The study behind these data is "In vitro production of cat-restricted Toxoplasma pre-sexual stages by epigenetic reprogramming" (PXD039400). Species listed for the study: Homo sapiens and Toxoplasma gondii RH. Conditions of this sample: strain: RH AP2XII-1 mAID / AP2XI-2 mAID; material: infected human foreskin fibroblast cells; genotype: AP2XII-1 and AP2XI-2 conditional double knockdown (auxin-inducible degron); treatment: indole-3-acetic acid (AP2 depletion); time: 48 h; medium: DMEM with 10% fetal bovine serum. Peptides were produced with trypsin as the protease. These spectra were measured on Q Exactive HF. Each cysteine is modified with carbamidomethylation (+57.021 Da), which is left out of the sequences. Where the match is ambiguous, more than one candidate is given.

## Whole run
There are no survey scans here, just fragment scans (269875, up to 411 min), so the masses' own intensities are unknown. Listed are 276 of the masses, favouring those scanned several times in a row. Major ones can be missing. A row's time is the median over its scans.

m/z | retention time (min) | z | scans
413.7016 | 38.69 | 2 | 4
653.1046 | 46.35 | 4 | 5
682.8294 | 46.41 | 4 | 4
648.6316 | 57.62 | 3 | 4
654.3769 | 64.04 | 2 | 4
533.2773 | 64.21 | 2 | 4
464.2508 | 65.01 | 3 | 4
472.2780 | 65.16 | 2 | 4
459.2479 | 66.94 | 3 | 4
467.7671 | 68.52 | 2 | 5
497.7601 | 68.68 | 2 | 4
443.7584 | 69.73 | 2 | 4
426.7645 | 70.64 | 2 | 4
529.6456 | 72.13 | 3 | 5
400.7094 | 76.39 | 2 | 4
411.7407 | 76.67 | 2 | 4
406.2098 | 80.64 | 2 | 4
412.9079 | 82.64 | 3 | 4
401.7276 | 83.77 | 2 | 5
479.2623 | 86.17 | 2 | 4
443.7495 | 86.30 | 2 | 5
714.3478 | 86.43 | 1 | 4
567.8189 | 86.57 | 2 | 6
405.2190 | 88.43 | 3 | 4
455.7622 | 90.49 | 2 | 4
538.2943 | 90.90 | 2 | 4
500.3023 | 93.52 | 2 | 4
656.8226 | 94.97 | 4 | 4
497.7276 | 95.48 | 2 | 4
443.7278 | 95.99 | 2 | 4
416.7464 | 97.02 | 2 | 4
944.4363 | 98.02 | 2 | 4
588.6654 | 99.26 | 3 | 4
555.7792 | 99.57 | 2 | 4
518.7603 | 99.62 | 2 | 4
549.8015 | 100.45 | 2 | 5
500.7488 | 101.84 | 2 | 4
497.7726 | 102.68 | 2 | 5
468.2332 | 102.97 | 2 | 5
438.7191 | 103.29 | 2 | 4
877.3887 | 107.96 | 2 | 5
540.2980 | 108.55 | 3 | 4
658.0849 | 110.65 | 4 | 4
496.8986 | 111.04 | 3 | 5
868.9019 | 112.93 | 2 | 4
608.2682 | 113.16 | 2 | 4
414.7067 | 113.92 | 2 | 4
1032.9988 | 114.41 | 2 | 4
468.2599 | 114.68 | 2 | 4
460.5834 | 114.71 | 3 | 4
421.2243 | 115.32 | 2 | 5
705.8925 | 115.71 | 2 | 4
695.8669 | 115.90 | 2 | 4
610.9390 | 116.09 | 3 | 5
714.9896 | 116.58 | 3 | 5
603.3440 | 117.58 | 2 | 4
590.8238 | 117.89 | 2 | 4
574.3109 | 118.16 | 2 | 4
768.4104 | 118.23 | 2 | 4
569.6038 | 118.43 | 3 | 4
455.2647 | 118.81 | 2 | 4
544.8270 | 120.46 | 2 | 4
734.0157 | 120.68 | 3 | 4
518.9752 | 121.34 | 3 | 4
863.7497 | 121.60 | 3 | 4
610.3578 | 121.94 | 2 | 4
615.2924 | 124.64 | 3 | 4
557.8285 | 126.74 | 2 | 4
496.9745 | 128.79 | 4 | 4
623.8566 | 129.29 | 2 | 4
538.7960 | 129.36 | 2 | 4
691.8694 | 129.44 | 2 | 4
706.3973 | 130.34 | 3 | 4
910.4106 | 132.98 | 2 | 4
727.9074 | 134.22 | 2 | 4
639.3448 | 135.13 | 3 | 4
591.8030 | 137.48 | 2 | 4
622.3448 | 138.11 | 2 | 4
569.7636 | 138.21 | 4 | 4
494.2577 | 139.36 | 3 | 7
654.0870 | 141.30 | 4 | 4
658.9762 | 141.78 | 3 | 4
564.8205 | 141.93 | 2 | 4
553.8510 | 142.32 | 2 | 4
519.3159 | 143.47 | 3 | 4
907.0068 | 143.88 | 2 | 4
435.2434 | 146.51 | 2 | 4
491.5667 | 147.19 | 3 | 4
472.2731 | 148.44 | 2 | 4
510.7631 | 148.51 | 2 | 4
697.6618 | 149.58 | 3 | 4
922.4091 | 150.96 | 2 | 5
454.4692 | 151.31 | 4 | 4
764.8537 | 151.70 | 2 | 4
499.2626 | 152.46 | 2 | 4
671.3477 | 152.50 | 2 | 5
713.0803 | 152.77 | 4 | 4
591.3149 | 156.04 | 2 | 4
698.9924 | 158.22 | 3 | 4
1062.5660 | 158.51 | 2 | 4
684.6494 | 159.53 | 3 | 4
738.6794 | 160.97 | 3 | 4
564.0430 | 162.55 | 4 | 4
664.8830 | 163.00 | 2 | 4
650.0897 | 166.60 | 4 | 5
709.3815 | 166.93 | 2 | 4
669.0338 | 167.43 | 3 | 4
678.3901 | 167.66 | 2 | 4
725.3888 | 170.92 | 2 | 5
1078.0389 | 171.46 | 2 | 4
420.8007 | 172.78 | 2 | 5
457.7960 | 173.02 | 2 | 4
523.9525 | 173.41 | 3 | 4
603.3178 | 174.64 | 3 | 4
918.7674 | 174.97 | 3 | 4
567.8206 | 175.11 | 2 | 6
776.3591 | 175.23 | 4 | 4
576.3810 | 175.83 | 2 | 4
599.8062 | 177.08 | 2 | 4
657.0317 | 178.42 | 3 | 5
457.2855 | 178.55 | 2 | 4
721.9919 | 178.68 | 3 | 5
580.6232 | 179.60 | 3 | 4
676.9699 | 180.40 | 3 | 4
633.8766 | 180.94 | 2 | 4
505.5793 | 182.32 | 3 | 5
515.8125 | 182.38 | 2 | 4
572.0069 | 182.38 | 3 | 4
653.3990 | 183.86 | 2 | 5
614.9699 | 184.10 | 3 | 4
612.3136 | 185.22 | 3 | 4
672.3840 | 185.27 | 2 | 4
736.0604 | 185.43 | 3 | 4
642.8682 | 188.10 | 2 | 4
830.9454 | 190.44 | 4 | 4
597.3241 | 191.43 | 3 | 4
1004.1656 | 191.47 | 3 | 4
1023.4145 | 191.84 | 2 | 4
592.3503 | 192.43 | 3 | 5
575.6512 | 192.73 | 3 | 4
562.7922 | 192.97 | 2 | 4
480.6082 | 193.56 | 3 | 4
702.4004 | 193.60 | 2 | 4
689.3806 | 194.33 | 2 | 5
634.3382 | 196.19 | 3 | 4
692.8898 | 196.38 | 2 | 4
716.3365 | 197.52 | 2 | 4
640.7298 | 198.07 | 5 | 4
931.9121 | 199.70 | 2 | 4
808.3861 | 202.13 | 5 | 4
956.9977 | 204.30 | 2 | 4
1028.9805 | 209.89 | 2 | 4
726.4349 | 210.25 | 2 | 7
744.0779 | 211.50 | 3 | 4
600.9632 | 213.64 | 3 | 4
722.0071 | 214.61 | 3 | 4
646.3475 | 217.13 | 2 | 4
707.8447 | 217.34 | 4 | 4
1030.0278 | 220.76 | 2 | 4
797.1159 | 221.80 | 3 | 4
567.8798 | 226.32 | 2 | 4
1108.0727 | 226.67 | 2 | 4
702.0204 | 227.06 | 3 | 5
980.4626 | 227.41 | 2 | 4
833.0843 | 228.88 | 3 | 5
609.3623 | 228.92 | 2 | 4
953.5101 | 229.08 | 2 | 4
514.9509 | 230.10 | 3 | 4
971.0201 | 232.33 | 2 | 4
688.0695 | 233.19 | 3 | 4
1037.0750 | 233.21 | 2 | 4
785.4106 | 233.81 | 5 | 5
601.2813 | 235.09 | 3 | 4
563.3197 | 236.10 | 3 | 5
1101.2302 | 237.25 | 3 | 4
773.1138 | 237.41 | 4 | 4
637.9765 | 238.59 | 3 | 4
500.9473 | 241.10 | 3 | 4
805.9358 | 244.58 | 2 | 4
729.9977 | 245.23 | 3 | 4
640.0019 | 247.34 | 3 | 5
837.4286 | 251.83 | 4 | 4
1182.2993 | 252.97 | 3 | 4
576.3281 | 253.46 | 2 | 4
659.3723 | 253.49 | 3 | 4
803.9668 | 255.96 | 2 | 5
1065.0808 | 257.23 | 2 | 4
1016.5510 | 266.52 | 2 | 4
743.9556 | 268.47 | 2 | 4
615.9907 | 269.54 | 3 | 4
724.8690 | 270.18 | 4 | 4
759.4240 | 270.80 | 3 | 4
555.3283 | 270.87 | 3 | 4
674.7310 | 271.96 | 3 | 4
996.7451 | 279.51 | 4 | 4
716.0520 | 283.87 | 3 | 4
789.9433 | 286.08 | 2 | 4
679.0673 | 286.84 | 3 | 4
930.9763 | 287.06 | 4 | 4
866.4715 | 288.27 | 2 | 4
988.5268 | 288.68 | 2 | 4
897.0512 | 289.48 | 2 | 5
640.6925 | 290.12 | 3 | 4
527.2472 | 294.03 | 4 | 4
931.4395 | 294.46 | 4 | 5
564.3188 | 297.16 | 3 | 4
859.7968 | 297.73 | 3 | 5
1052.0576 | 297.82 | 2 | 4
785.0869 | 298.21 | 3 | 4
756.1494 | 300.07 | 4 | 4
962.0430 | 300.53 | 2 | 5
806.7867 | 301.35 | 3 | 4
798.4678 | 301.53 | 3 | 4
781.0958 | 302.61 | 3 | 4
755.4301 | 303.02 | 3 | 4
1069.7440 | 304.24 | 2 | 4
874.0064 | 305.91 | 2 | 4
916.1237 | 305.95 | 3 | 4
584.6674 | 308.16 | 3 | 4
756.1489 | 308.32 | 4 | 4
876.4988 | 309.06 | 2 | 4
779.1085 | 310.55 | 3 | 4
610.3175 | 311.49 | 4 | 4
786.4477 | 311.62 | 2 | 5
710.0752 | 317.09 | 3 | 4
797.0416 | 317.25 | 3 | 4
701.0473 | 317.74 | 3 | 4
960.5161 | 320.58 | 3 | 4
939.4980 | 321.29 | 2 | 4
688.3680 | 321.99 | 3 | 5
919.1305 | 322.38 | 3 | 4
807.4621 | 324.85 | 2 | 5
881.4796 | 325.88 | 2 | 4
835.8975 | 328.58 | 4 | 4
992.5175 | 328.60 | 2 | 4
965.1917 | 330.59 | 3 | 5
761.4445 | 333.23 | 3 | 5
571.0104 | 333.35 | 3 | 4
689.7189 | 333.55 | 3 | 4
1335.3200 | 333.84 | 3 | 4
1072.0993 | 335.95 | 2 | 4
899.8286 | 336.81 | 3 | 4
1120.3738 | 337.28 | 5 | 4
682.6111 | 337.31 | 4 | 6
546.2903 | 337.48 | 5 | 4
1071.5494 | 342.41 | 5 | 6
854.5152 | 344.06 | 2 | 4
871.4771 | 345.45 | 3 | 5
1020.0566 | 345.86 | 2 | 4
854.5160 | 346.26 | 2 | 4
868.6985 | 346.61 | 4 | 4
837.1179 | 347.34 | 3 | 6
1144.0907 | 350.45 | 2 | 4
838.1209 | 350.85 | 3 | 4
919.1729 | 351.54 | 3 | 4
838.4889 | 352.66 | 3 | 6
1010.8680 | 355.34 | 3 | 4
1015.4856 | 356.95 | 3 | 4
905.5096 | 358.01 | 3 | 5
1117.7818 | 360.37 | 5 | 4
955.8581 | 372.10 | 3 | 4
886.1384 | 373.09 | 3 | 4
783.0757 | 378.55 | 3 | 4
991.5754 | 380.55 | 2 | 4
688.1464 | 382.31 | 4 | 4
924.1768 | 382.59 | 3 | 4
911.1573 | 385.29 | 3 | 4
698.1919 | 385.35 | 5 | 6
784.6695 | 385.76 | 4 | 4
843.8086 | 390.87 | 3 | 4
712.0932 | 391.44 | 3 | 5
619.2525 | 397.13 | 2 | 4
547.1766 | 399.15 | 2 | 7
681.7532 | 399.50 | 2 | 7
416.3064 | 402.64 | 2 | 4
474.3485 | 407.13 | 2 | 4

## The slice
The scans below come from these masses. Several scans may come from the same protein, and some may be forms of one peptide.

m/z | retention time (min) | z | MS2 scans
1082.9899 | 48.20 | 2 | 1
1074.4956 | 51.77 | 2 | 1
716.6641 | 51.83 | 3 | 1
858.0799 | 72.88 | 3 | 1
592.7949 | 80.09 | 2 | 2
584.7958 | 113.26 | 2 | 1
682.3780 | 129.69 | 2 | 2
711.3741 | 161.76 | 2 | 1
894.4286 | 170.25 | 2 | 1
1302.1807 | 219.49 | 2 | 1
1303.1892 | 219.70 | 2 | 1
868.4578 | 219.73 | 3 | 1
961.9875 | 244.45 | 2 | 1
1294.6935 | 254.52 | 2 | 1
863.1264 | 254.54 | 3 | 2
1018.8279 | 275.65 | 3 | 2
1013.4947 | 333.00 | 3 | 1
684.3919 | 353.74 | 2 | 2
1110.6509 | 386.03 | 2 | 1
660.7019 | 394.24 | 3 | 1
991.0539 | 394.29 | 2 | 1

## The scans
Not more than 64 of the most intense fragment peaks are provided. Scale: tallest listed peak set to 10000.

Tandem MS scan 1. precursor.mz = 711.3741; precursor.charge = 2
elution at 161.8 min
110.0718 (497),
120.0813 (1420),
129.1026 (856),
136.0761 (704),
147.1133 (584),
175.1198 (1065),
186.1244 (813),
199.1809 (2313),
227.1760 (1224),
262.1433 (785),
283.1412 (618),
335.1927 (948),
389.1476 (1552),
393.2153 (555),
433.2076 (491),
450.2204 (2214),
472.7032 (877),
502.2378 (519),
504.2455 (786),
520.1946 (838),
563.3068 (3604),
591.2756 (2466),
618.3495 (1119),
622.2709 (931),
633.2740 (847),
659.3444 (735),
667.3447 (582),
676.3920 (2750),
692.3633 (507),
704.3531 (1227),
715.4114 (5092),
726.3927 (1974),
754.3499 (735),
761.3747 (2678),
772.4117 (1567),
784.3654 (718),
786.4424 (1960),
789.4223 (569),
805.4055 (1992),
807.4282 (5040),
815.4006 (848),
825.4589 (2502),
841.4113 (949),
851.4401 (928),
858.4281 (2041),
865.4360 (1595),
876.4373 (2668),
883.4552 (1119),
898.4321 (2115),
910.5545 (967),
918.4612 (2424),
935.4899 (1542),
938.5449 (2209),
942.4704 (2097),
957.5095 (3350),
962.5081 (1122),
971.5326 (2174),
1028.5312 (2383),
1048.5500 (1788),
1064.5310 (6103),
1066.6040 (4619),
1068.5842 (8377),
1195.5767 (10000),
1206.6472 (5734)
Possible peptides:
#1 LIMEQMIIDTSK - 99%
Source protein: HEAT repeat-containing protein (BN1205_024070, B9PGR6, Toxoplasma gondii)
Labelled peaks: 147.1133 = y1; 335.1927 = y3; 450.2204 = y4; 563.3068 = y5; 676.3920 = y6; 807.4282 = y7; 935.4899 = y8; 1064.5310 = y9; 1195.5767 = y10; 227.1760 = b2; 129.1026 = y1-H2O; 789.4223 = y7-H2O; 918.4612 = y8-NH3; 199.1809 = a2; 389.1476 = internal MEQ; 502.2378 = internal IMEQ; 520.1946 = internal MEQM

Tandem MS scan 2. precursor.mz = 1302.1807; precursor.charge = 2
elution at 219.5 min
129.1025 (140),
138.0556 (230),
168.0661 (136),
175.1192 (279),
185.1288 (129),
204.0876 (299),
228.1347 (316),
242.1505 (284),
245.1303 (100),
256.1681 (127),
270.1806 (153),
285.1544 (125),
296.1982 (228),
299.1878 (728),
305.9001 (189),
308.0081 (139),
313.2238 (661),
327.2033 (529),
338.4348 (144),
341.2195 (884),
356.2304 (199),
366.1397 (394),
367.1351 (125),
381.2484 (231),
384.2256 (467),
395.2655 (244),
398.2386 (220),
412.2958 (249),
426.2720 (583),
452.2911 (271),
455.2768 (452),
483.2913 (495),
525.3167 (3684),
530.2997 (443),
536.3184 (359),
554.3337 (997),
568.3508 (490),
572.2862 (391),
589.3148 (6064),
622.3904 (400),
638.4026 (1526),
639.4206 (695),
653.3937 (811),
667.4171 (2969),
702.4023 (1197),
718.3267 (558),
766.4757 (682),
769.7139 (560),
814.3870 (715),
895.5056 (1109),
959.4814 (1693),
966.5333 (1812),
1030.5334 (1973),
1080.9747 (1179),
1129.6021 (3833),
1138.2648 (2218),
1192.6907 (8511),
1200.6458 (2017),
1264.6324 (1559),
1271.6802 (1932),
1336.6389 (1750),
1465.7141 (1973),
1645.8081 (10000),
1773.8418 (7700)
Possible peptides:
#1 AIGVVGGLVQGTSEAAYAQELPGLM[Oxidation]R - 90%
Source protein: HEAT repeat-containing protein (BN1205_024070, B9PGR6, Toxoplasma gondii)
Labelled peaks: 175.1192 = y1; 589.3148 = y5; 702.4023 = y6; 959.4814 = y8; 1030.5334 = y9; 1264.6324 = y11; 185.1288 = b2; 242.1505 = b3; 341.2195 = b4; 554.3337 = b7; 667.4171 = b8; 766.4757 = b9; 525.3167 = y5-CH4SO; 572.2862 = y5-NH3; 638.4026 = y6-CH4SO; 895.5056 = y8-CH4SO; 966.5333 = y9-CH4SO; 1129.6021 = y10-CH4SO; 1200.6458 = y11-CH4SO; 1271.6802 = y12-CH4SO; 536.3184 = b7-H2O; 313.2238 = a4; 639.4206 = a8; 228.1347 = internal GGL; 256.1681 = internal GVV; 270.1806 = internal IGV; 285.1544 = internal VQG; 327.2033 = internal VGGL; 381.2484 = internal LPGL; 398.2386 = internal GLVQ

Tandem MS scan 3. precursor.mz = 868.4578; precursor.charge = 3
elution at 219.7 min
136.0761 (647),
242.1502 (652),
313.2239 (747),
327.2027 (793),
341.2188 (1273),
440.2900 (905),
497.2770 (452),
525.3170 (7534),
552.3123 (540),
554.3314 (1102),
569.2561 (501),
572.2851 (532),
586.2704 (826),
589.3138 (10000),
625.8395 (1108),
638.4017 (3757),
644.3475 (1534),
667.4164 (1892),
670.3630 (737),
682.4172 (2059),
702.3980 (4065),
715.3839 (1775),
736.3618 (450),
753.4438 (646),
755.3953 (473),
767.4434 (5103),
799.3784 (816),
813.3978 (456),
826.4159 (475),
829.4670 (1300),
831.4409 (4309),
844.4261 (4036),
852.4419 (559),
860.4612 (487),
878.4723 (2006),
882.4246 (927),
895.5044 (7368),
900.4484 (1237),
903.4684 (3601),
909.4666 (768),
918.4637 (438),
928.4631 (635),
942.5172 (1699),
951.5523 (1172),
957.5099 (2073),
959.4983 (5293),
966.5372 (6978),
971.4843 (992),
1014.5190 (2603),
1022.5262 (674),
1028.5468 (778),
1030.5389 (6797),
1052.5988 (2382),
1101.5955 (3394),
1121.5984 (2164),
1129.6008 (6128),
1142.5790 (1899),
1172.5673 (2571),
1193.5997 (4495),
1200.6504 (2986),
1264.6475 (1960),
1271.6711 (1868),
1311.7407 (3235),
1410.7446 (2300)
The same neutral mass as scan 2, in a different charge state and at about the same time. Recurring here: scan 2's b4, b7, b8, y5, y6, y8, y9 and y11.
Possible peptides:
#1 AIGVVGGLVQGTSEAAYAQELPGLM[Oxidation]R - 99%
Source protein: HEAT repeat-containing protein (BN1205_024070, B9PGR6, Toxoplasma gondii)
Labelled peaks: 589.3138 = y5; 702.3980 = y6; 831.4409 = y7; 959.4983 = y8; 1030.5389 = y9; 1193.5997 = y10; 1264.6475 = y11; 242.1502 = b3; 341.2188 = b4; 440.2900 = b5; 554.3314 = b7; 667.4164 = b8; 525.3170 = y5-CH4SO; 572.2851 = y5-NH3; 638.4017 = y6-CH4SO; 767.4434 = y7-CH4SO; 895.5044 = y8-CH4SO; 966.5372 = y9-CH4SO; 1129.6008 = y10-CH4SO; 1271.6711 = y12-CH4SO; 313.2239 = a4; 327.2027 = internal VGGL; 136.0761 = imm(Y)

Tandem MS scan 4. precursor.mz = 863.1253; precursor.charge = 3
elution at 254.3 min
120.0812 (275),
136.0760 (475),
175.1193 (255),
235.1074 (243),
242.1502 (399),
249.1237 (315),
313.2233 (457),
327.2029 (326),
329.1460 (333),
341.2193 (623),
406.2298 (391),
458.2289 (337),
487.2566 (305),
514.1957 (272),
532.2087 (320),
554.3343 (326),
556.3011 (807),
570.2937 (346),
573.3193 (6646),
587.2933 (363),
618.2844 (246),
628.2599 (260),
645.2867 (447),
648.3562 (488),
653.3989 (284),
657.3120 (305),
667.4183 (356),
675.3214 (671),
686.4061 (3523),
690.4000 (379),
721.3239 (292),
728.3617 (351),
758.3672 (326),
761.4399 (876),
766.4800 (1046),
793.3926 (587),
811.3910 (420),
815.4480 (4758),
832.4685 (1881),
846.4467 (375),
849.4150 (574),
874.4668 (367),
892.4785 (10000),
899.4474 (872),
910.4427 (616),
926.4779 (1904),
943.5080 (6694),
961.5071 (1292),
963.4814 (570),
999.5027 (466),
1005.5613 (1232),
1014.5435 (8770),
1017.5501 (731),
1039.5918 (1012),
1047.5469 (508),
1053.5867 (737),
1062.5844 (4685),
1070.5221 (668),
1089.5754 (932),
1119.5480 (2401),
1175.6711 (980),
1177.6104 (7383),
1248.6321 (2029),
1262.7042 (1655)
Compared with scan 2, the neutral mass is about 15.99 Da lighter. Shared peaks include scan 2's b3, b4, b7, b8, b9 and y1. Moved by the same mass: scan 2's y5 to 573.3193, y6 to 686.4061, y8 to 943.5080, y9 to 1014.5435, y11 to 1248.6321.
Possible peptides:
#1 AIGVVGGLVQGTSEAAYAQELPGLMR - 99%
Source protein: HEAT repeat-containing protein (BN1205_024070, B9PGR6, Toxoplasma gondii)
Labelled peaks: 175.1193 = y1; 573.3193 = y5; 686.4061 = y6; 815.4480 = y7; 943.5080 = y8; 1014.5435 = y9; 1177.6104 = y10; 1248.6321 = y11; 242.1502 = b3; 341.2193 = b4; 554.3343 = b7; 667.4183 = b8; 766.4800 = b9; 556.3011 = y5-NH3; 926.4779 = y8-NH3; 313.2233 = a4; 235.1074 = internal AY; 327.2029 = internal VGGL; 329.1460 = internal AQE; 136.0760 = imm(Y)
Probably mixed in: EFADSLGIPFLETSAK [z=2] - 406.2298 = y4; 648.3562 = y6; 892.4785 = y8; 1005.5613 = y9; 1062.5844 = y10; 1175.6711 = y11; 1262.7042 = y12

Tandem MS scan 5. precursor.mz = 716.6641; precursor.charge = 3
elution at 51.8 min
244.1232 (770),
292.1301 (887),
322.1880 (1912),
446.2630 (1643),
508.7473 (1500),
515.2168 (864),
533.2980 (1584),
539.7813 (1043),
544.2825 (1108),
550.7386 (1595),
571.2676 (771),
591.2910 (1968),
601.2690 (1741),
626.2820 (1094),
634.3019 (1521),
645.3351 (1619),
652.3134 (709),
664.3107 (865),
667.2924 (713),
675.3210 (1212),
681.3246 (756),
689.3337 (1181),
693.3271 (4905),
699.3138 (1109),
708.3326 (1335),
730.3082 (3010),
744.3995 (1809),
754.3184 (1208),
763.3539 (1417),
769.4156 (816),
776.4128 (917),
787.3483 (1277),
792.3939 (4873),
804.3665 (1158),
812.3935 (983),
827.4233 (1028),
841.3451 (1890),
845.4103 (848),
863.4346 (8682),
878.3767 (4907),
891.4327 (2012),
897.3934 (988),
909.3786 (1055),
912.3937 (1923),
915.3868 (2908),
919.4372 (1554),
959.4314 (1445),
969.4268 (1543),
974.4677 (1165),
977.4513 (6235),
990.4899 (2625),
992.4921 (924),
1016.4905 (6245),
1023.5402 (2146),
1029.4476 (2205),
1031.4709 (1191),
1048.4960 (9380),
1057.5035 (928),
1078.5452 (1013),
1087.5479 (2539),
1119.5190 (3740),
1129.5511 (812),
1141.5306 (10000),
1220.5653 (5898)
Possible peptides:
#1 MPTGDVEGQNAGQAVCSPTTK - 99%
Source protein: HEAT repeat-containing protein (BN1205_024070, B9PGR6, Toxoplasma gondii)
Labelled peaks: 446.2630 = y4; 533.2980 = y5; 693.3271 = y6; 792.3939 = y7; 863.4346 = y8; 1048.4960 = y10; 681.3246 = y13^2; 601.2690 = b6; 730.3082 = b7; 915.3868 = b9; 1029.4476 = b10; 675.3210 = y6-H2O; 845.4103 = y8-H2O; 974.4677 = y9-NH3; 1031.4709 = y10-NH3; 897.3934 = b9-H2O
Probably mixed in: LVTAAVDETEQEK [z=2] - 763.3539 = y6; 878.3767 = y7; 977.4513 = y8; 1119.5190 = y10; 1220.5653 = y11

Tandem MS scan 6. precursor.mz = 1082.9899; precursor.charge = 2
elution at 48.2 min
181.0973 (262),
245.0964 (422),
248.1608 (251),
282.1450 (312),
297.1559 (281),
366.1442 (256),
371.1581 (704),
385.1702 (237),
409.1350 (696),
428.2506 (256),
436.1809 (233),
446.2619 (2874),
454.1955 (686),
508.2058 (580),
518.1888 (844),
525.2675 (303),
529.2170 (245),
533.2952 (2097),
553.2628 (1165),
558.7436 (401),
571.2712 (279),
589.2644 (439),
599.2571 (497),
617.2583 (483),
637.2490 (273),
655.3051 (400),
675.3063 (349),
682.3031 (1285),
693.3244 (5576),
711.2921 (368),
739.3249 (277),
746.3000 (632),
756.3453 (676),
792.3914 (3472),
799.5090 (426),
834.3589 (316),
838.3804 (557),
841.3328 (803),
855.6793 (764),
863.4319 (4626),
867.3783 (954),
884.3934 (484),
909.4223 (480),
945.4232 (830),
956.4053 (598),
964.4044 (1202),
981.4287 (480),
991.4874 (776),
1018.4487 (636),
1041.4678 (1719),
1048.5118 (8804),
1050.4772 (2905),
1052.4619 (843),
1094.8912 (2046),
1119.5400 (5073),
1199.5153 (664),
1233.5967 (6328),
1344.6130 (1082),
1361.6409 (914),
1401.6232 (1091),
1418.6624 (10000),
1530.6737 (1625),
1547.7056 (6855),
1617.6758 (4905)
Possible peptides:
#1 M[Oxidation]PTGDVEGQNAGQAVCSPTTK selected as M+1 - 98%
Source protein: HEAT repeat-containing protein (BN1205_024070, B9PGR6, Toxoplasma gondii)
Labelled peaks: 248.1608 = y2; 446.2619 = y4; 533.2952 = y5; 693.3244 = y6; 792.3914 = y7; 863.4319 = y8; 991.4874 = y9; 1048.5118 = y10; 1119.5400 = y11; 1233.5967 = y12; 1361.6409 = y13; 1418.6624 = y14; 1547.7056 = y15; 245.0964 = b2; 518.1888 = b5; 617.2583 = b6; 746.3000 = b7; 428.2506 = y4-H2O; 675.3063 = y6-H2O; 1344.6130 = y13-NH3; 1401.6232 = y14-NH3; 1530.6737 = y15-NH3; 181.0973 = b2-CH4SO; 282.1450 = b3-CH4SO; 454.1955 = b5-CH4SO; 553.2628 = b6-CH4SO; 599.2571 = b6-H2O; 682.3031 = b7-CH4SO; 739.3249 = b8-CH4SO; 867.3783 = b9-CH4SO; 981.4287 = b10-CH4SO; 1052.4619 = b11-CH4SO; 589.2644 = a6; 371.1581 = internal PTGD

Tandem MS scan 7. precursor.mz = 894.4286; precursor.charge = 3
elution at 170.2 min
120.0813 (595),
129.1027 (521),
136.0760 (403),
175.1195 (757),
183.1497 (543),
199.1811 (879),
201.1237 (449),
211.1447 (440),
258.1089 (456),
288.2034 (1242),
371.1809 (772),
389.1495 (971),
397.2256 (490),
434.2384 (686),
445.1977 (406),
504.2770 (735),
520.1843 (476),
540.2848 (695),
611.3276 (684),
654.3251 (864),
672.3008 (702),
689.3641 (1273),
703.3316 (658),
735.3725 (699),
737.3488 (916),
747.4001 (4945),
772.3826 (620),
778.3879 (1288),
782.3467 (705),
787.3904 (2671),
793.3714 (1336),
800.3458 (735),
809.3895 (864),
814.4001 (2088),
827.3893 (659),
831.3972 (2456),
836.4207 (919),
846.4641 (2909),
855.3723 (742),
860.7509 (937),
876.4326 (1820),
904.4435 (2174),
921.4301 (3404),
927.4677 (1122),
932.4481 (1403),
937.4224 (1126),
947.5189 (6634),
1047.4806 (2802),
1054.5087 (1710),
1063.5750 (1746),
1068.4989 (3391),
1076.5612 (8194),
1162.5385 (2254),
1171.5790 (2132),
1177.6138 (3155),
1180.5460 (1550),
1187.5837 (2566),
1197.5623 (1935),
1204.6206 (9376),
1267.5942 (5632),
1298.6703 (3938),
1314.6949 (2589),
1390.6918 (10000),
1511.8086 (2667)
Possible peptides:
#1 LIMEQMIIDTSKDDDTGYAHDIR selected as M+1 - 85%
Source protein: HEAT repeat-containing protein (BN1205_024070, B9PGR6, Toxoplasma gondii)
Labelled peaks: 175.1195 = y1; 288.2034 = y2; 540.2848 = y4; 611.3276 = y5; 831.3972 = y7; 932.4481 = y8; 1047.4806 = y9; 703.3316 = y12^2; 814.4001 = y7-NH3; 1171.5790 = b10-NH3; 199.1811 = a2; 136.0760 = imm(Y)

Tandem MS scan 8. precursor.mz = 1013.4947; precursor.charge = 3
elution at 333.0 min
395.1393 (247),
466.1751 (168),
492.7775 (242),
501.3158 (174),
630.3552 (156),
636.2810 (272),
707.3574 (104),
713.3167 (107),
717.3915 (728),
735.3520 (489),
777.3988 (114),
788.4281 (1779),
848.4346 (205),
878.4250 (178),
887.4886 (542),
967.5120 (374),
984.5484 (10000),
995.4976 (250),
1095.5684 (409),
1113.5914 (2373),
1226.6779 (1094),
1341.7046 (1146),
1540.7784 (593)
Possible peptides:
#1 ACYALGVLFENMEAQDLEPVASEVVQR - 99%
Source protein: HEAT repeat-containing protein (BN1205_024070, B9PGR6, Toxoplasma gondii)
Labelled peaks: 501.3158 = y4; 630.3552 = y5; 717.3915 = y6; 788.4281 = y7; 887.4886 = y8; 984.5484 = y9; 492.7775 = y9^2; 1113.5914 = y10; 1226.6779 = y11; 1341.7046 = y12; 395.1393 = b3; 466.1751 = b4; 636.2810 = b6; 735.3520 = b7; 848.4346 = b8; 995.4976 = b9; 967.5120 = y9-NH3; 707.3574 = a7

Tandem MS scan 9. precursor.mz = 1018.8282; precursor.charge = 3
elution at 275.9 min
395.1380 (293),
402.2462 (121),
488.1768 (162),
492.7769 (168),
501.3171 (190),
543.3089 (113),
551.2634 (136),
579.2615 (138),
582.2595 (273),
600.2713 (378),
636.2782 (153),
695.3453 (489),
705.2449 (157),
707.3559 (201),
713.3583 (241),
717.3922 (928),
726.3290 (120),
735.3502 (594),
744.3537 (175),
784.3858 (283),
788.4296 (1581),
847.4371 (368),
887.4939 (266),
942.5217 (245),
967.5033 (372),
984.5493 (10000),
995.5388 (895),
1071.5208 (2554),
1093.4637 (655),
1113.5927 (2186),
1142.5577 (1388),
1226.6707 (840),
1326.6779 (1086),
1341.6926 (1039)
Compared with scan 8, the neutral mass is about 16.00 Da heavier. The peaks in common include scan 8's y6, y7, y8, y9, y9^2, y10, y11 and y12.
Possible peptides:
#1 ACYALGVLFENM[Oxidation]EAQDLEPVASEVVQR - 99%
Source protein: HEAT repeat-containing protein (BN1205_024070, B9PGR6, Toxoplasma gondii)
Labelled peaks: 402.2462 = y3; 501.3171 = y4; 717.3922 = y6; 788.4296 = y7; 887.4939 = y8; 984.5493 = y9; 492.7769 = y9^2; 1113.5927 = y10; 1226.6707 = y11; 1341.6926 = y12; 395.1380 = b3; 579.2615 = b5; 636.2782 = b6; 735.3502 = b7; 551.2634 = a5; 707.3559 = a7

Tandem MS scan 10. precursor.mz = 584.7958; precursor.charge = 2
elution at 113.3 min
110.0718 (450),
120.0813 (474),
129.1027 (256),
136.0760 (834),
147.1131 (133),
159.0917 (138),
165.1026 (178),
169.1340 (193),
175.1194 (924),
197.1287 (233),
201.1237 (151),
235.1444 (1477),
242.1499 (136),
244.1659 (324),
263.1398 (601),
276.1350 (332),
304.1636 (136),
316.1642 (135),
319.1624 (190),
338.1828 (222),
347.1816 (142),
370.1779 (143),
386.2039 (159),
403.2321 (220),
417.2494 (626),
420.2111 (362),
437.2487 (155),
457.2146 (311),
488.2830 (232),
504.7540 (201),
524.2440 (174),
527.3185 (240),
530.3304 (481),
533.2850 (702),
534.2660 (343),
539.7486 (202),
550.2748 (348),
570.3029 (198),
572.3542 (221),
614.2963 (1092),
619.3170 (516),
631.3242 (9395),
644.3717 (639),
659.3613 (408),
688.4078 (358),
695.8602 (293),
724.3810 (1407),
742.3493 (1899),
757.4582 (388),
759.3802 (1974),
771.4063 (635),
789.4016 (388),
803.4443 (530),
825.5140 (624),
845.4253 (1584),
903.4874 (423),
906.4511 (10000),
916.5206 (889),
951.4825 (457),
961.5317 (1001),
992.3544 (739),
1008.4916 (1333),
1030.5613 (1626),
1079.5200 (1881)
Possible peptides:
#1 YVFQPMLDR - 99%
Source protein: HEAT repeat-containing protein (BN1205_024070, B9PGR6, Toxoplasma gondii)
Labelled peaks: 175.1194 = y1; 403.2321 = y3; 534.2660 = y4; 631.3242 = y5; 316.1642 = y5^2; 759.3802 = y6; 906.4511 = y7; 263.1398 = b2; 386.2039 = y3-NH3; 614.2963 = y5-NH3; 742.3493 = y6-NH3; 235.1444 = a2; 276.1350 = internal FQ; 457.2146 = internal PMLD; 120.0813 = imm(F); 136.0760 = imm(Y)

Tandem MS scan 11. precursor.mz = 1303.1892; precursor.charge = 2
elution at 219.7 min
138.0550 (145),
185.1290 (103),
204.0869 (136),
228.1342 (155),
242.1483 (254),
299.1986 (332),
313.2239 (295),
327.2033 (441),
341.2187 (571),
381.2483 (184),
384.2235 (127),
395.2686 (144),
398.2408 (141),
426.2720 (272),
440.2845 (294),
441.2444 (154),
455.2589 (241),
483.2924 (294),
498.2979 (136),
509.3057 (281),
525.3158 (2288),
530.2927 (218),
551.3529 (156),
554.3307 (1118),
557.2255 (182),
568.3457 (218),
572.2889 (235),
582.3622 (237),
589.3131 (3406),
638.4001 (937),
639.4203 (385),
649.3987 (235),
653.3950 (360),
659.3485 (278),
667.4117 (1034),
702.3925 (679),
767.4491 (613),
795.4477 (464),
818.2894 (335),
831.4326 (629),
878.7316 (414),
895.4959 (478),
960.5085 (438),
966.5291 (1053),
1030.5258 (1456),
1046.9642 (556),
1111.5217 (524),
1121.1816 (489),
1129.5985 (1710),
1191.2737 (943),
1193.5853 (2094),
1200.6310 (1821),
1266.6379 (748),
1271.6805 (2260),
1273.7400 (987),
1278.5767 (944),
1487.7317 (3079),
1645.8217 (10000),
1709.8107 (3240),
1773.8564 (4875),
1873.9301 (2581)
Possible peptides:
#1 AIGVVGGLVQGTSEAAYAQELPGLM[Oxidation]R selected as M+2 - 80%
#2 AIGVVGGLVQGTSEAAYAQELP[Oxidation]GLMR selected as M+2 - 20%
These differ only in where the modification sits.
Source protein: HEAT repeat-containing protein (BN1205_024070, B9PGR6, Toxoplasma gondii)
Labelled peaks (first sequence): 589.3131 = y5; 702.3925 = y6; 831.4326 = y7; 1030.5258 = y9; 1193.5853 = y10; 1709.8107 = y16; 1266.6379 = y25^2; 185.1290 = b2; 242.1483 = b3; 341.2187 = b4; 440.2845 = b5; 554.3307 = b7; 667.4117 = b8; 525.3158 = y5-CH4SO; 572.2889 = y5-NH3; 895.4959 = y8-CH4SO; 966.5291 = y9-CH4SO; 1129.5985 = y10-CH4SO; 1200.6310 = y11-CH4SO; 1487.7317 = y14-CH4SO; 1773.8564 = y17-CH4SO; 649.3987 = b8-H2O; 313.2239 = a4; 639.4203 = a8; 228.1342 = internal GGL; 327.2033 = internal VGGL; 381.2483 = internal LPGL; 398.2408 = internal GLVQ

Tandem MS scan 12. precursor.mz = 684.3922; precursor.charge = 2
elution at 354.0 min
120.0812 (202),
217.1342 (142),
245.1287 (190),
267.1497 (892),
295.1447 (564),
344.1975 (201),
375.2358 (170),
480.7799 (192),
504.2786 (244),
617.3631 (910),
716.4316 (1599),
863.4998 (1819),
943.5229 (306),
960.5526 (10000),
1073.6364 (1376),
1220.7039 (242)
Possible peptides:
#1 FFLPFVLESLR - 99%
Source protein: HEAT repeat-containing protein (BN1205_024070, B9PGR6, Toxoplasma gondii)
Labelled peaks: 375.2358 = y3; 504.2786 = y4; 617.3631 = y5; 716.4316 = y6; 863.4998 = y7; 960.5526 = y8; 480.7799 = y8^2; 1073.6364 = y9; 1220.7039 = y10; 295.1447 = b2; 943.5229 = y8-NH3; 267.1497 = a2; 217.1342 = internal PF-CO; 245.1287 = internal PF; 344.1975 = internal PFV; 120.0812 = imm(F)

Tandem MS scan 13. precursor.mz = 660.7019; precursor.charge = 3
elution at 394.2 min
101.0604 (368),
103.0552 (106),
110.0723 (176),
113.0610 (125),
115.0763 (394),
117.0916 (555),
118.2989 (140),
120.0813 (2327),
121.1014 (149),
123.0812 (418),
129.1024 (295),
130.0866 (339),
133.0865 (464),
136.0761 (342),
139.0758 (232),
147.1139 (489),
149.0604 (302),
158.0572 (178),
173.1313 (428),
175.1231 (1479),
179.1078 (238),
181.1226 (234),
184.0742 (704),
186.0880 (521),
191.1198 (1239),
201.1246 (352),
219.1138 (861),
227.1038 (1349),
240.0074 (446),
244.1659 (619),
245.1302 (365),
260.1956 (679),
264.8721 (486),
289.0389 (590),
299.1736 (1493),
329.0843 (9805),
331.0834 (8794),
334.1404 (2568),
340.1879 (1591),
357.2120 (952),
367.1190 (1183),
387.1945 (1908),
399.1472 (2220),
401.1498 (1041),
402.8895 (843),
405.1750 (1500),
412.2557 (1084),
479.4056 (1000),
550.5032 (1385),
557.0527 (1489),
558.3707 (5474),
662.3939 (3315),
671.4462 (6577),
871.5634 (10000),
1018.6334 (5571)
Possible peptides:
#1 AFDAFAPELFSLIGQIIK - 99%
Source protein: HEAT repeat-containing protein (BN1205_024070, B9PGR6, Toxoplasma gondii)
Labelled peaks: 147.1139 = y1; 260.1956 = y2; 671.4462 = y6; 871.5634 = y8; 1018.6334 = y9; 219.1138 = b2; 334.1404 = b3; 405.1750 = b4; 129.1024 = y1-H2O; 130.0866 = y1-NH3; 191.1198 = a2; 186.0880 = internal GQ; 201.1246 = internal SL; 227.1038 = internal PE; 299.1736 = internal IGQ; 340.1879 = internal PEL; 412.2557 = internal LIGQ; 120.0813 = imm(F)

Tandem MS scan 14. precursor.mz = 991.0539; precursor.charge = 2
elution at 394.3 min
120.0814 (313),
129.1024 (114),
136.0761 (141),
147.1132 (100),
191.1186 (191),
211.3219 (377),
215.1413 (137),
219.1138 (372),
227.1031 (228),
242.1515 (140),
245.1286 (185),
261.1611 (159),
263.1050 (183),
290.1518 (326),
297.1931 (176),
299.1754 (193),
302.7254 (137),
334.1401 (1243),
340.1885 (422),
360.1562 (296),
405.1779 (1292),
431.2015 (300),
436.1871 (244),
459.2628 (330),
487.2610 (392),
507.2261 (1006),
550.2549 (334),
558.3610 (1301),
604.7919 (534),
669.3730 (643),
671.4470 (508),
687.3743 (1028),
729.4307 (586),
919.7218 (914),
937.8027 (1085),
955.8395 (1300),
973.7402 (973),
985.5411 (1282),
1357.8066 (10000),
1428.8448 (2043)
Possible peptides:
#1 AFDAFAPELFSLIGQIIK selected as M+1 - 90%
Source protein: HEAT repeat-containing protein (BN1205_024070, B9PGR6, Toxoplasma gondii)
Labelled peaks: 147.1132 = y1; 558.3610 = y5; 671.4470 = y6; 1357.8066 = y12; 1428.8448 = y13; 219.1138 = b2; 334.1401 = b3; 405.1779 = b4; 129.1024 = y1-H2O; 191.1186 = a2; 227.1031 = internal PE; 242.1515 = internal QI; 261.1611 = internal LF; 263.1050 = internal FD; 290.1518 = internal AFA; 340.1885 = internal PEL; 687.3743 = internal PELFSL; 120.0814 = imm(F)

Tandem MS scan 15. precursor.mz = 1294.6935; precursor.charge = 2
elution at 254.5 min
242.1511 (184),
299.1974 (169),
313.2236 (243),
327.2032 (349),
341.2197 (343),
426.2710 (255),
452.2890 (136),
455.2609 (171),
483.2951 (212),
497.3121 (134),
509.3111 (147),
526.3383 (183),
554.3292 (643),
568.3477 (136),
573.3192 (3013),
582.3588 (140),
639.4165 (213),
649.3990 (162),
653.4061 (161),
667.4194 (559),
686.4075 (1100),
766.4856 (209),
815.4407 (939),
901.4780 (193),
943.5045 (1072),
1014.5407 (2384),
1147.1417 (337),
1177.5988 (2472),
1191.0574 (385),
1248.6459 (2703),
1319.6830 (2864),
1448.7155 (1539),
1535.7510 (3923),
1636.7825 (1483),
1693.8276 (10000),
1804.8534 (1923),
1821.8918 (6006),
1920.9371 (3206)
Possible peptides:
#1 AIGVVGGLVQGTSEAAYAQELPGLMR selected as M+1 - 99%
Source protein: HEAT repeat-containing protein (BN1205_024070, B9PGR6, Toxoplasma gondii)
Labelled peaks: 573.3192 = y5; 686.4075 = y6; 815.4407 = y7; 943.5045 = y8; 1014.5407 = y9; 1177.5988 = y10; 1248.6459 = y11; 1319.6830 = y12; 1448.7155 = y13; 1535.7510 = y14; 1636.7825 = y15; 1693.8276 = y16; 1821.8918 = y17; 1920.9371 = y18; 242.1511 = b3; 341.2197 = b4; 497.3121 = b6; 554.3292 = b7; 667.4194 = b8; 766.4856 = b9; 1804.8534 = y17-NH3; 649.3990 = b8-H2O; 313.2236 = a4; 526.3383 = a7; 639.4165 = a8; 327.2032 = internal VGGL

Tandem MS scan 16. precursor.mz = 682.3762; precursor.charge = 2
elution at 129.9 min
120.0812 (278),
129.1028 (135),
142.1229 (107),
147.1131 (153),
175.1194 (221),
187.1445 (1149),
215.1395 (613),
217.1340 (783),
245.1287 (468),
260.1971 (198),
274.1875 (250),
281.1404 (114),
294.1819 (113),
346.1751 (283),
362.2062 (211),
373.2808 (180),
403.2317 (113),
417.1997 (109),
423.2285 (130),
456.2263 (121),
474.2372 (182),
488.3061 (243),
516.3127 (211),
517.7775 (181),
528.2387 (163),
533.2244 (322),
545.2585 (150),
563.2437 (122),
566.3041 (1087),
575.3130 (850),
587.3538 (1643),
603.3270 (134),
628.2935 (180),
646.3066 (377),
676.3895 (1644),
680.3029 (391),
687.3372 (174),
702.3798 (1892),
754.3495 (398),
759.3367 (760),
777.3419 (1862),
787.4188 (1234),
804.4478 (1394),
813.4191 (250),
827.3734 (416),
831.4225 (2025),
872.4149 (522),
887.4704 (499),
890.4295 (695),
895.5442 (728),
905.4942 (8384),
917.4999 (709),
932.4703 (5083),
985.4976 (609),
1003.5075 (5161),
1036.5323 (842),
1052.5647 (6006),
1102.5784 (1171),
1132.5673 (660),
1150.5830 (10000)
Possible peptides:
#1 LTPFTQSTDILK - 99%
Source protein: HEAT repeat-containing protein (BN1205_024070, B9PGR6, Toxoplasma gondii)
Labelled peaks: 147.1131 = y1; 260.1971 = y2; 373.2808 = y3; 488.3061 = y4; 676.3895 = y6; 804.4478 = y7; 905.4942 = y8; 1052.5647 = y9; 575.3130 = y10^2; 215.1395 = b2; 129.1028 = y1-H2O; 787.4188 = y7-NH3; 517.7775 = y9-H2O^2; 566.3041 = y10-H2O^2; 294.1819 = b3-H2O; 187.1445 = a2; 346.1751 = internal TPF; 417.1997 = internal STDI; 474.2372 = internal PFTQ; 120.0812 = imm(F)

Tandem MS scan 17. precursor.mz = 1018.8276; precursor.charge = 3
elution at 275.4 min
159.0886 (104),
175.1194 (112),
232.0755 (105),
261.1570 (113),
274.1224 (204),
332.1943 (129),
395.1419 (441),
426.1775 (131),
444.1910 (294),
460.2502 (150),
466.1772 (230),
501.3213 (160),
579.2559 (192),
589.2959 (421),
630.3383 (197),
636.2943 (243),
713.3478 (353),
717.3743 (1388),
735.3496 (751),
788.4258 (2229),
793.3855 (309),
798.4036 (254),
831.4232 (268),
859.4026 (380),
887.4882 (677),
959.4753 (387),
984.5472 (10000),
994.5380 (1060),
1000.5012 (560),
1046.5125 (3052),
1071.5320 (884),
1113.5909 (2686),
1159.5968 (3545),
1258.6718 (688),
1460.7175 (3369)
Same precursor as scan 9. Shared peaks include scan 9's b3, b5, b7, y7, y8, y9 and y10.
Possible peptides:
#1 ACYALGVLFENM[Oxidation]EAQDLEPVASEVVQR - 90%
Source protein: HEAT repeat-containing protein (BN1205_024070, B9PGR6, Toxoplasma gondii)
Labelled peaks: 175.1194 = y1; 788.4258 = y7; 887.4882 = y8; 984.5472 = y9; 1113.5909 = y10; 232.0755 = b2; 395.1419 = b3; 466.1772 = b4; 579.2559 = b5; 735.3496 = b7

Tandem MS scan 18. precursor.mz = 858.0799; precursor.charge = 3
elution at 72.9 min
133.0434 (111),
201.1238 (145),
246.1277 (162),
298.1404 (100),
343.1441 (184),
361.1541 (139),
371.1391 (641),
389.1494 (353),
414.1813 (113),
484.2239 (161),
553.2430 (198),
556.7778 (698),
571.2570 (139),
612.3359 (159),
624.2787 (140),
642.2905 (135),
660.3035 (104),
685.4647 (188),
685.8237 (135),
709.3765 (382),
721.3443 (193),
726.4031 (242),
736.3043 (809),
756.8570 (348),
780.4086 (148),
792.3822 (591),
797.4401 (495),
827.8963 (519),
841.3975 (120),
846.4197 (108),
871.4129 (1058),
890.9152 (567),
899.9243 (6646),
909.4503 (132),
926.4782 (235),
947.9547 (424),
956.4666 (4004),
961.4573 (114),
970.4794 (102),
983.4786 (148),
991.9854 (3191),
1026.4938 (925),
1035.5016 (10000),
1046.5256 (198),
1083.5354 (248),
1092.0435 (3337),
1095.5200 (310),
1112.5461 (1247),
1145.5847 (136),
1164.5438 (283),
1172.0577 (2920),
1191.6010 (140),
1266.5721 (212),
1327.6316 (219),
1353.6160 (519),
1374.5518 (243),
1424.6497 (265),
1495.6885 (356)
Possible peptides:
#1 EVCISAIGSAAAASGNGEEAPSNRPR selected as M+1 - 99%
Source protein: HEAT repeat-containing protein (BN1205_024070, B9PGR6, Toxoplasma gondii)
Labelled peaks: 726.4031 = y6; 797.4401 = y7; 926.4782 = y8; 1112.5461 = y10; 556.7778 = y10^2; 685.8237 = y13^2; 721.3443 = y14^2; 756.8570 = y15^2; 792.3822 = y16^2; 827.8963 = y17^2; 871.4129 = y18^2; 899.9243 = y19^2; 956.4666 = y20^2; 991.9854 = y21^2; 1035.5016 = y22^2; 1092.0435 = y23^2; 1172.0577 = y24^2; 389.1494 = b3; 660.3035 = b6; 709.3765 = y6-NH3; 780.4086 = y7-NH3; 909.4503 = y8-NH3; 1095.5200 = y10-NH3; 1266.5721 = y12-NH3; 1353.6160 = y13-NH3; 1424.6497 = y14-NH3; 1495.6885 = y15-NH3; 890.9152 = y19-H2O^2; 947.9547 = y20-NH3^2; 983.4786 = y21-NH3^2; 1026.4938 = y22-H2O^2; 1083.5354 = y23-NH3^2; 371.1391 = b3-H2O; 484.2239 = b4-H2O; 571.2570 = b5-H2O; 642.2905 = b6-H2O; 1327.6316 = b15-H2O; 201.1238 = a2; 361.1541 = a3; 298.1404 = internal EAP; 133.0434 = imm(C(cam))

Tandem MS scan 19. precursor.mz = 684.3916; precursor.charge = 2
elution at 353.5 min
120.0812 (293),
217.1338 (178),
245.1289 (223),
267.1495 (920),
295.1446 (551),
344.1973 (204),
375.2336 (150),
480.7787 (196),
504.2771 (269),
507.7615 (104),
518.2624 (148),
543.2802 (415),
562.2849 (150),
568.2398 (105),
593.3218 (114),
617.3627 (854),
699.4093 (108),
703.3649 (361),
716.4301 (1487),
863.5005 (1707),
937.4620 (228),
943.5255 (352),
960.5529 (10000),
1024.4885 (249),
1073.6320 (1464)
The same precursor as scan 12. Shared peaks include that scan's y3, y4, y5, y6, y7, y8, y8^2 and y9.
Possible peptides:
#1 FFLPFVLESLR - 99%
Source protein: HEAT repeat-containing protein (BN1205_024070, B9PGR6, Toxoplasma gondii)
Labelled peaks: 375.2336 = y3; 504.2771 = y4; 617.3627 = y5; 716.4301 = y6; 863.5005 = y7; 960.5529 = y8; 480.7787 = y8^2; 1073.6320 = y9; 295.1446 = b2; 699.4093 = y6-NH3; 943.5255 = y8-NH3; 267.1495 = a2; 217.1338 = internal PF-CO; 245.1289 = internal PF; 344.1973 = internal PFV; 120.0812 = imm(F)

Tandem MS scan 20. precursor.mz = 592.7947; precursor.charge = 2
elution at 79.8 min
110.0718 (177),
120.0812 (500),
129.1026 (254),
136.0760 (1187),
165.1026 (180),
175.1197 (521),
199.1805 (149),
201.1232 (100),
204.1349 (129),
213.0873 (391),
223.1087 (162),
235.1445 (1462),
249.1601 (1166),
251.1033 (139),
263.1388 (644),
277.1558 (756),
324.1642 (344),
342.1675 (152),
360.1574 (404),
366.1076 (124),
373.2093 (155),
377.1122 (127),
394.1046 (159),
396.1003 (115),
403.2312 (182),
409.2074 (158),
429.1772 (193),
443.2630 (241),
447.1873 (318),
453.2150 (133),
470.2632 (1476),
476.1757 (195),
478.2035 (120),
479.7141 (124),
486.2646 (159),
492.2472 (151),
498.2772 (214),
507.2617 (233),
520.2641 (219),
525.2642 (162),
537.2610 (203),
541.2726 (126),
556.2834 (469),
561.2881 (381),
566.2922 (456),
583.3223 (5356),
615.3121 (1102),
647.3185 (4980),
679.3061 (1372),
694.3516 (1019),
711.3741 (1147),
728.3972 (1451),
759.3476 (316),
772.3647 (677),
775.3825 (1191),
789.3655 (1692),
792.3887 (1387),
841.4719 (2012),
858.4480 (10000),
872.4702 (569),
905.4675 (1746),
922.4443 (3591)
Compared with scan 10, this peptide measures about 16.00 Da heavier. Shared peaks include that scan's b2, y1 and y3. Shifted by that mass, divided by the ion's charge: that scan's y5 to 647.3185, y5^2 to 324.1642, y6 to 775.3825, y7 to 922.4443.
Possible peptides:
#1 YVFQPM[Oxidation]LDR - 98%
Source protein: HEAT repeat-containing protein (BN1205_024070, B9PGR6, Toxoplasma gondii)
Labelled peaks: 175.1197 = y1; 403.2312 = y3; 647.3185 = y5; 324.1642 = y5^2; 775.3825 = y6; 922.4443 = y7; 263.1388 = b2; 583.3223 = y5-CH4SO; 858.4480 = y7-CH4SO; 453.2150 = y7-NH3^2; 520.2641 = b4-H2O; 235.1445 = a2; 120.0812 = imm(F); 136.0760 = imm(Y)

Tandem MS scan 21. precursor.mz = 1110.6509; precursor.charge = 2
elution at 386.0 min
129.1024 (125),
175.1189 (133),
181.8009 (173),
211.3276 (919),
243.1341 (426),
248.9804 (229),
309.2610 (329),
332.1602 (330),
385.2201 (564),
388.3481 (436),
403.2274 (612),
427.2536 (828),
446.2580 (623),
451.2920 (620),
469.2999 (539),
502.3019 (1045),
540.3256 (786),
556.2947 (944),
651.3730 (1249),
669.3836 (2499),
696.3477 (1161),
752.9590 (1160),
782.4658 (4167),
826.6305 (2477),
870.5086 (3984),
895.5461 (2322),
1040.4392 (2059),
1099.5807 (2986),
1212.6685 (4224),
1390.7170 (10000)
Possible peptides:
#1 EALELLLLLLDNPSALVQQK - 90%
Source protein: HEAT repeat-containing protein (BN1205_024070, B9PGR6, Toxoplasma gondii)
Labelled peaks: 403.2274 = y3; 502.3019 = y4; 870.5086 = y8; 1099.5807 = y10; 1212.6685 = y11; 556.2947 = b5; 669.3836 = b6; 782.4658 = b7; 895.5461 = b8; 129.1024 = y1-H2O; 385.2201 = y3-H2O; 651.3730 = b6-H2O; 243.1341 = internal LE; 427.2536 = internal ALEL; 469.2999 = internal LELL

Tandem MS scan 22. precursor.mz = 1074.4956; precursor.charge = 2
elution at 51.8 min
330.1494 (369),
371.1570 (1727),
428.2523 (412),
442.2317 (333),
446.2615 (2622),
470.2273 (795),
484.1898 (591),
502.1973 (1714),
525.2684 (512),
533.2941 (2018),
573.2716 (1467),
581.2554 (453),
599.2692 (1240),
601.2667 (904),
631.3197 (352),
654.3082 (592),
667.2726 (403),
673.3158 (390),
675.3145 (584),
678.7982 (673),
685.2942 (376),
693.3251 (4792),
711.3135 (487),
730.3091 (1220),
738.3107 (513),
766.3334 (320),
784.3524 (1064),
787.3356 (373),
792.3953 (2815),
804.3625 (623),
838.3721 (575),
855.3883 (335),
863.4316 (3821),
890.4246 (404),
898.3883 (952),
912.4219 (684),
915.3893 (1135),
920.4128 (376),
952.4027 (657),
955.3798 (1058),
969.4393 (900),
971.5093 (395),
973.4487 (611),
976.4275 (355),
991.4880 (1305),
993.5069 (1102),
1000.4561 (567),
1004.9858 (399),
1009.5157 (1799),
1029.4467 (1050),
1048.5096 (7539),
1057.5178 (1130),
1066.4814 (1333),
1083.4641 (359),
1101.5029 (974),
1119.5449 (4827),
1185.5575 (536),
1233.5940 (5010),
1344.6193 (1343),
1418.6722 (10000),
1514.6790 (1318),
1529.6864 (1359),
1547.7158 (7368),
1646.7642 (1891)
The same neutral mass as scan 5, at another charge and at about the same time. Recurring here: scan 5's b7, b9, y4, y5, y6, y7, y8 and y10.
Possible peptides:
#1 MPTGDVEGQNAGQAVCSPTTK - 99%
Source protein: HEAT repeat-containing protein (BN1205_024070, B9PGR6, Toxoplasma gondii)
Labelled peaks: 446.2615 = y4; 533.2941 = y5; 693.3251 = y6; 792.3953 = y7; 863.4316 = y8; 991.4880 = y9; 1048.5096 = y10; 1119.5449 = y11; 1233.5940 = y12; 1418.6722 = y14; 1547.7158 = y15; 330.1494 = b3; 502.1973 = b5; 601.2667 = b6; 730.3091 = b7; 787.3356 = b8; 915.3893 = b9; 428.2523 = y4-H2O; 675.3145 = y6-H2O; 1344.6193 = y13-NH3; 1000.4561 = y20-NH3^2; 484.1898 = b5-H2O; 573.2716 = a6; 371.1570 = internal PTGD; 470.2273 = internal PTGDV; 599.2692 = internal PTGDVE

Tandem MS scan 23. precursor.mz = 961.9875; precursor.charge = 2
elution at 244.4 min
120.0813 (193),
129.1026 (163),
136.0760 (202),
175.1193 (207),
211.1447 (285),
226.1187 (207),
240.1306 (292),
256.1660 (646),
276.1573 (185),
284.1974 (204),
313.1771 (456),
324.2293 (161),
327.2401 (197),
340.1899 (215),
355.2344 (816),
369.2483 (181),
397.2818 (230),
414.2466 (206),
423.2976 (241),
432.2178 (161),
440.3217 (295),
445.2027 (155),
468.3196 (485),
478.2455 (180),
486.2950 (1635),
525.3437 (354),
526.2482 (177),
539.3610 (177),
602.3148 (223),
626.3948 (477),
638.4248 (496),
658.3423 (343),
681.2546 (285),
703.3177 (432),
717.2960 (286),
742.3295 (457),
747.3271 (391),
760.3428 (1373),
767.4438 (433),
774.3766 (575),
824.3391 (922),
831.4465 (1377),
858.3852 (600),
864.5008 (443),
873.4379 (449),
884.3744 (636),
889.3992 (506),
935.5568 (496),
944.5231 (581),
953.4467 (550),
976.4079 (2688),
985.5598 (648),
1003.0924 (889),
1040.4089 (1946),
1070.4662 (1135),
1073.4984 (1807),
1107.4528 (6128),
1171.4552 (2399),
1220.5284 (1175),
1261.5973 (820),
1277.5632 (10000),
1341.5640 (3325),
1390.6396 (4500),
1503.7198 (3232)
Possible peptides:
#1 AALVLLGIMSEGCEGVM[Oxidation]R selected as M+1 - 99%
Source protein: HEAT repeat-containing protein (BN1205_024070, B9PGR6, Toxoplasma gondii)
Labelled peaks: 175.1193 = y1; 478.2455 = y4; 824.3391 = y7; 1040.4089 = y9; 1171.4552 = y10; 1341.5640 = y12; 256.1660 = b3; 355.2344 = b4; 468.3196 = b5; 638.4248 = b7; 414.2466 = y4-CH4SO; 703.3177 = y6-CH4SO; 760.3428 = y7-CH4SO; 1107.4528 = y10-CH4SO; 1277.5632 = y12-CH4SO; 1390.6396 = y13-CH4SO; 327.2401 = a4; 440.3217 = a5

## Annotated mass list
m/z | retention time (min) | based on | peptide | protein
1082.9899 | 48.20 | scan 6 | M[Oxidation]PTGDVEGQNAGQAVCSPTTK selected as M+1 | HEAT repeat-containing protein (B9PGR6)
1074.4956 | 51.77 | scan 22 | MPTGDVEGQNAGQAVCSPTTK | HEAT repeat-containing protein (B9PGR6)
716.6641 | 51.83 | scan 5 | MPTGDVEGQNAGQAVCSPTTK | HEAT repeat-containing protein (B9PGR6)
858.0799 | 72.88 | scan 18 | EVCISAIGSAAAASGNGEEAPSNRPR selected as M+1 | HEAT repeat-containing protein (B9PGR6)
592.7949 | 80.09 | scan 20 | YVFQPM[Oxidation]LDR | HEAT repeat-containing protein (B9PGR6)
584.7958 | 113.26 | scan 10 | YVFQPMLDR | HEAT repeat-containing protein (B9PGR6)
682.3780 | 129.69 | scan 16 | LTPFTQSTDILK | HEAT repeat-containing protein (B9PGR6)
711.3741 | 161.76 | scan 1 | LIMEQMIIDTSK | HEAT repeat-containing protein (B9PGR6)
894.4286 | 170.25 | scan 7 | LIMEQMIIDTSKDDDTGYAHDIR selected as M+1 | HEAT repeat-containing protein (B9PGR6)
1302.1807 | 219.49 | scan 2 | AIGVVGGLVQGTSEAAYAQELPGLM[Oxidation]R | HEAT repeat-containing protein (B9PGR6)
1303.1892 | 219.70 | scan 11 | AIGVVGGLVQGTSEAAYAQELPGLM[Oxidation]R selected as M+2 (site uncertain) | HEAT repeat-containing protein (B9PGR6)
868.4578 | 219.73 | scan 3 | AIGVVGGLVQGTSEAAYAQELPGLM[Oxidation]R | HEAT repeat-containing protein (B9PGR6)
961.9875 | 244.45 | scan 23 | AALVLLGIMSEGCEGVM[Oxidation]R selected as M+1 | HEAT repeat-containing protein (B9PGR6)
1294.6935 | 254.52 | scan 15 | AIGVVGGLVQGTSEAAYAQELPGLMR selected as M+1 | HEAT repeat-containing protein (B9PGR6)
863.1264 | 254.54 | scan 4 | AIGVVGGLVQGTSEAAYAQELPGLMR | HEAT repeat-containing protein (B9PGR6)
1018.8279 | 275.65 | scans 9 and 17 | ACYALGVLFENM[Oxidation]EAQDLEPVASEVVQR | HEAT repeat-containing protein (B9PGR6)
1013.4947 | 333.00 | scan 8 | ACYALGVLFENMEAQDLEPVASEVVQR | HEAT repeat-containing protein (B9PGR6)
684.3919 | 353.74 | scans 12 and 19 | FFLPFVLESLR | HEAT repeat-containing protein (B9PGR6)
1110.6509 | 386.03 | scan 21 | EALELLLLLLDNPSALVQQK | HEAT repeat-containing protein (B9PGR6)
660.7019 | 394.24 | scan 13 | AFDAFAPELFSLIGQIIK | HEAT repeat-containing protein (B9PGR6)
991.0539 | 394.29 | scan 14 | AFDAFAPELFSLIGQIIK selected as M+1 | HEAT repeat-containing protein (B9PGR6)

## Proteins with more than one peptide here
- Scans 1, 2, 3, 4, 5, 6, 7, 8, 9, 10, 11, 12, 13, 14, 15, 16, 17, 18, 19, 20, 21, 22 and 23: 12 peptides of HEAT repeat-containing protein (BN1205_024070, B9PGR6, Toxoplasma gondii). These scans cover residues 370-390, 393-410, 415-425, 456-502, 517-581 and 584-632 of its 1169 residues.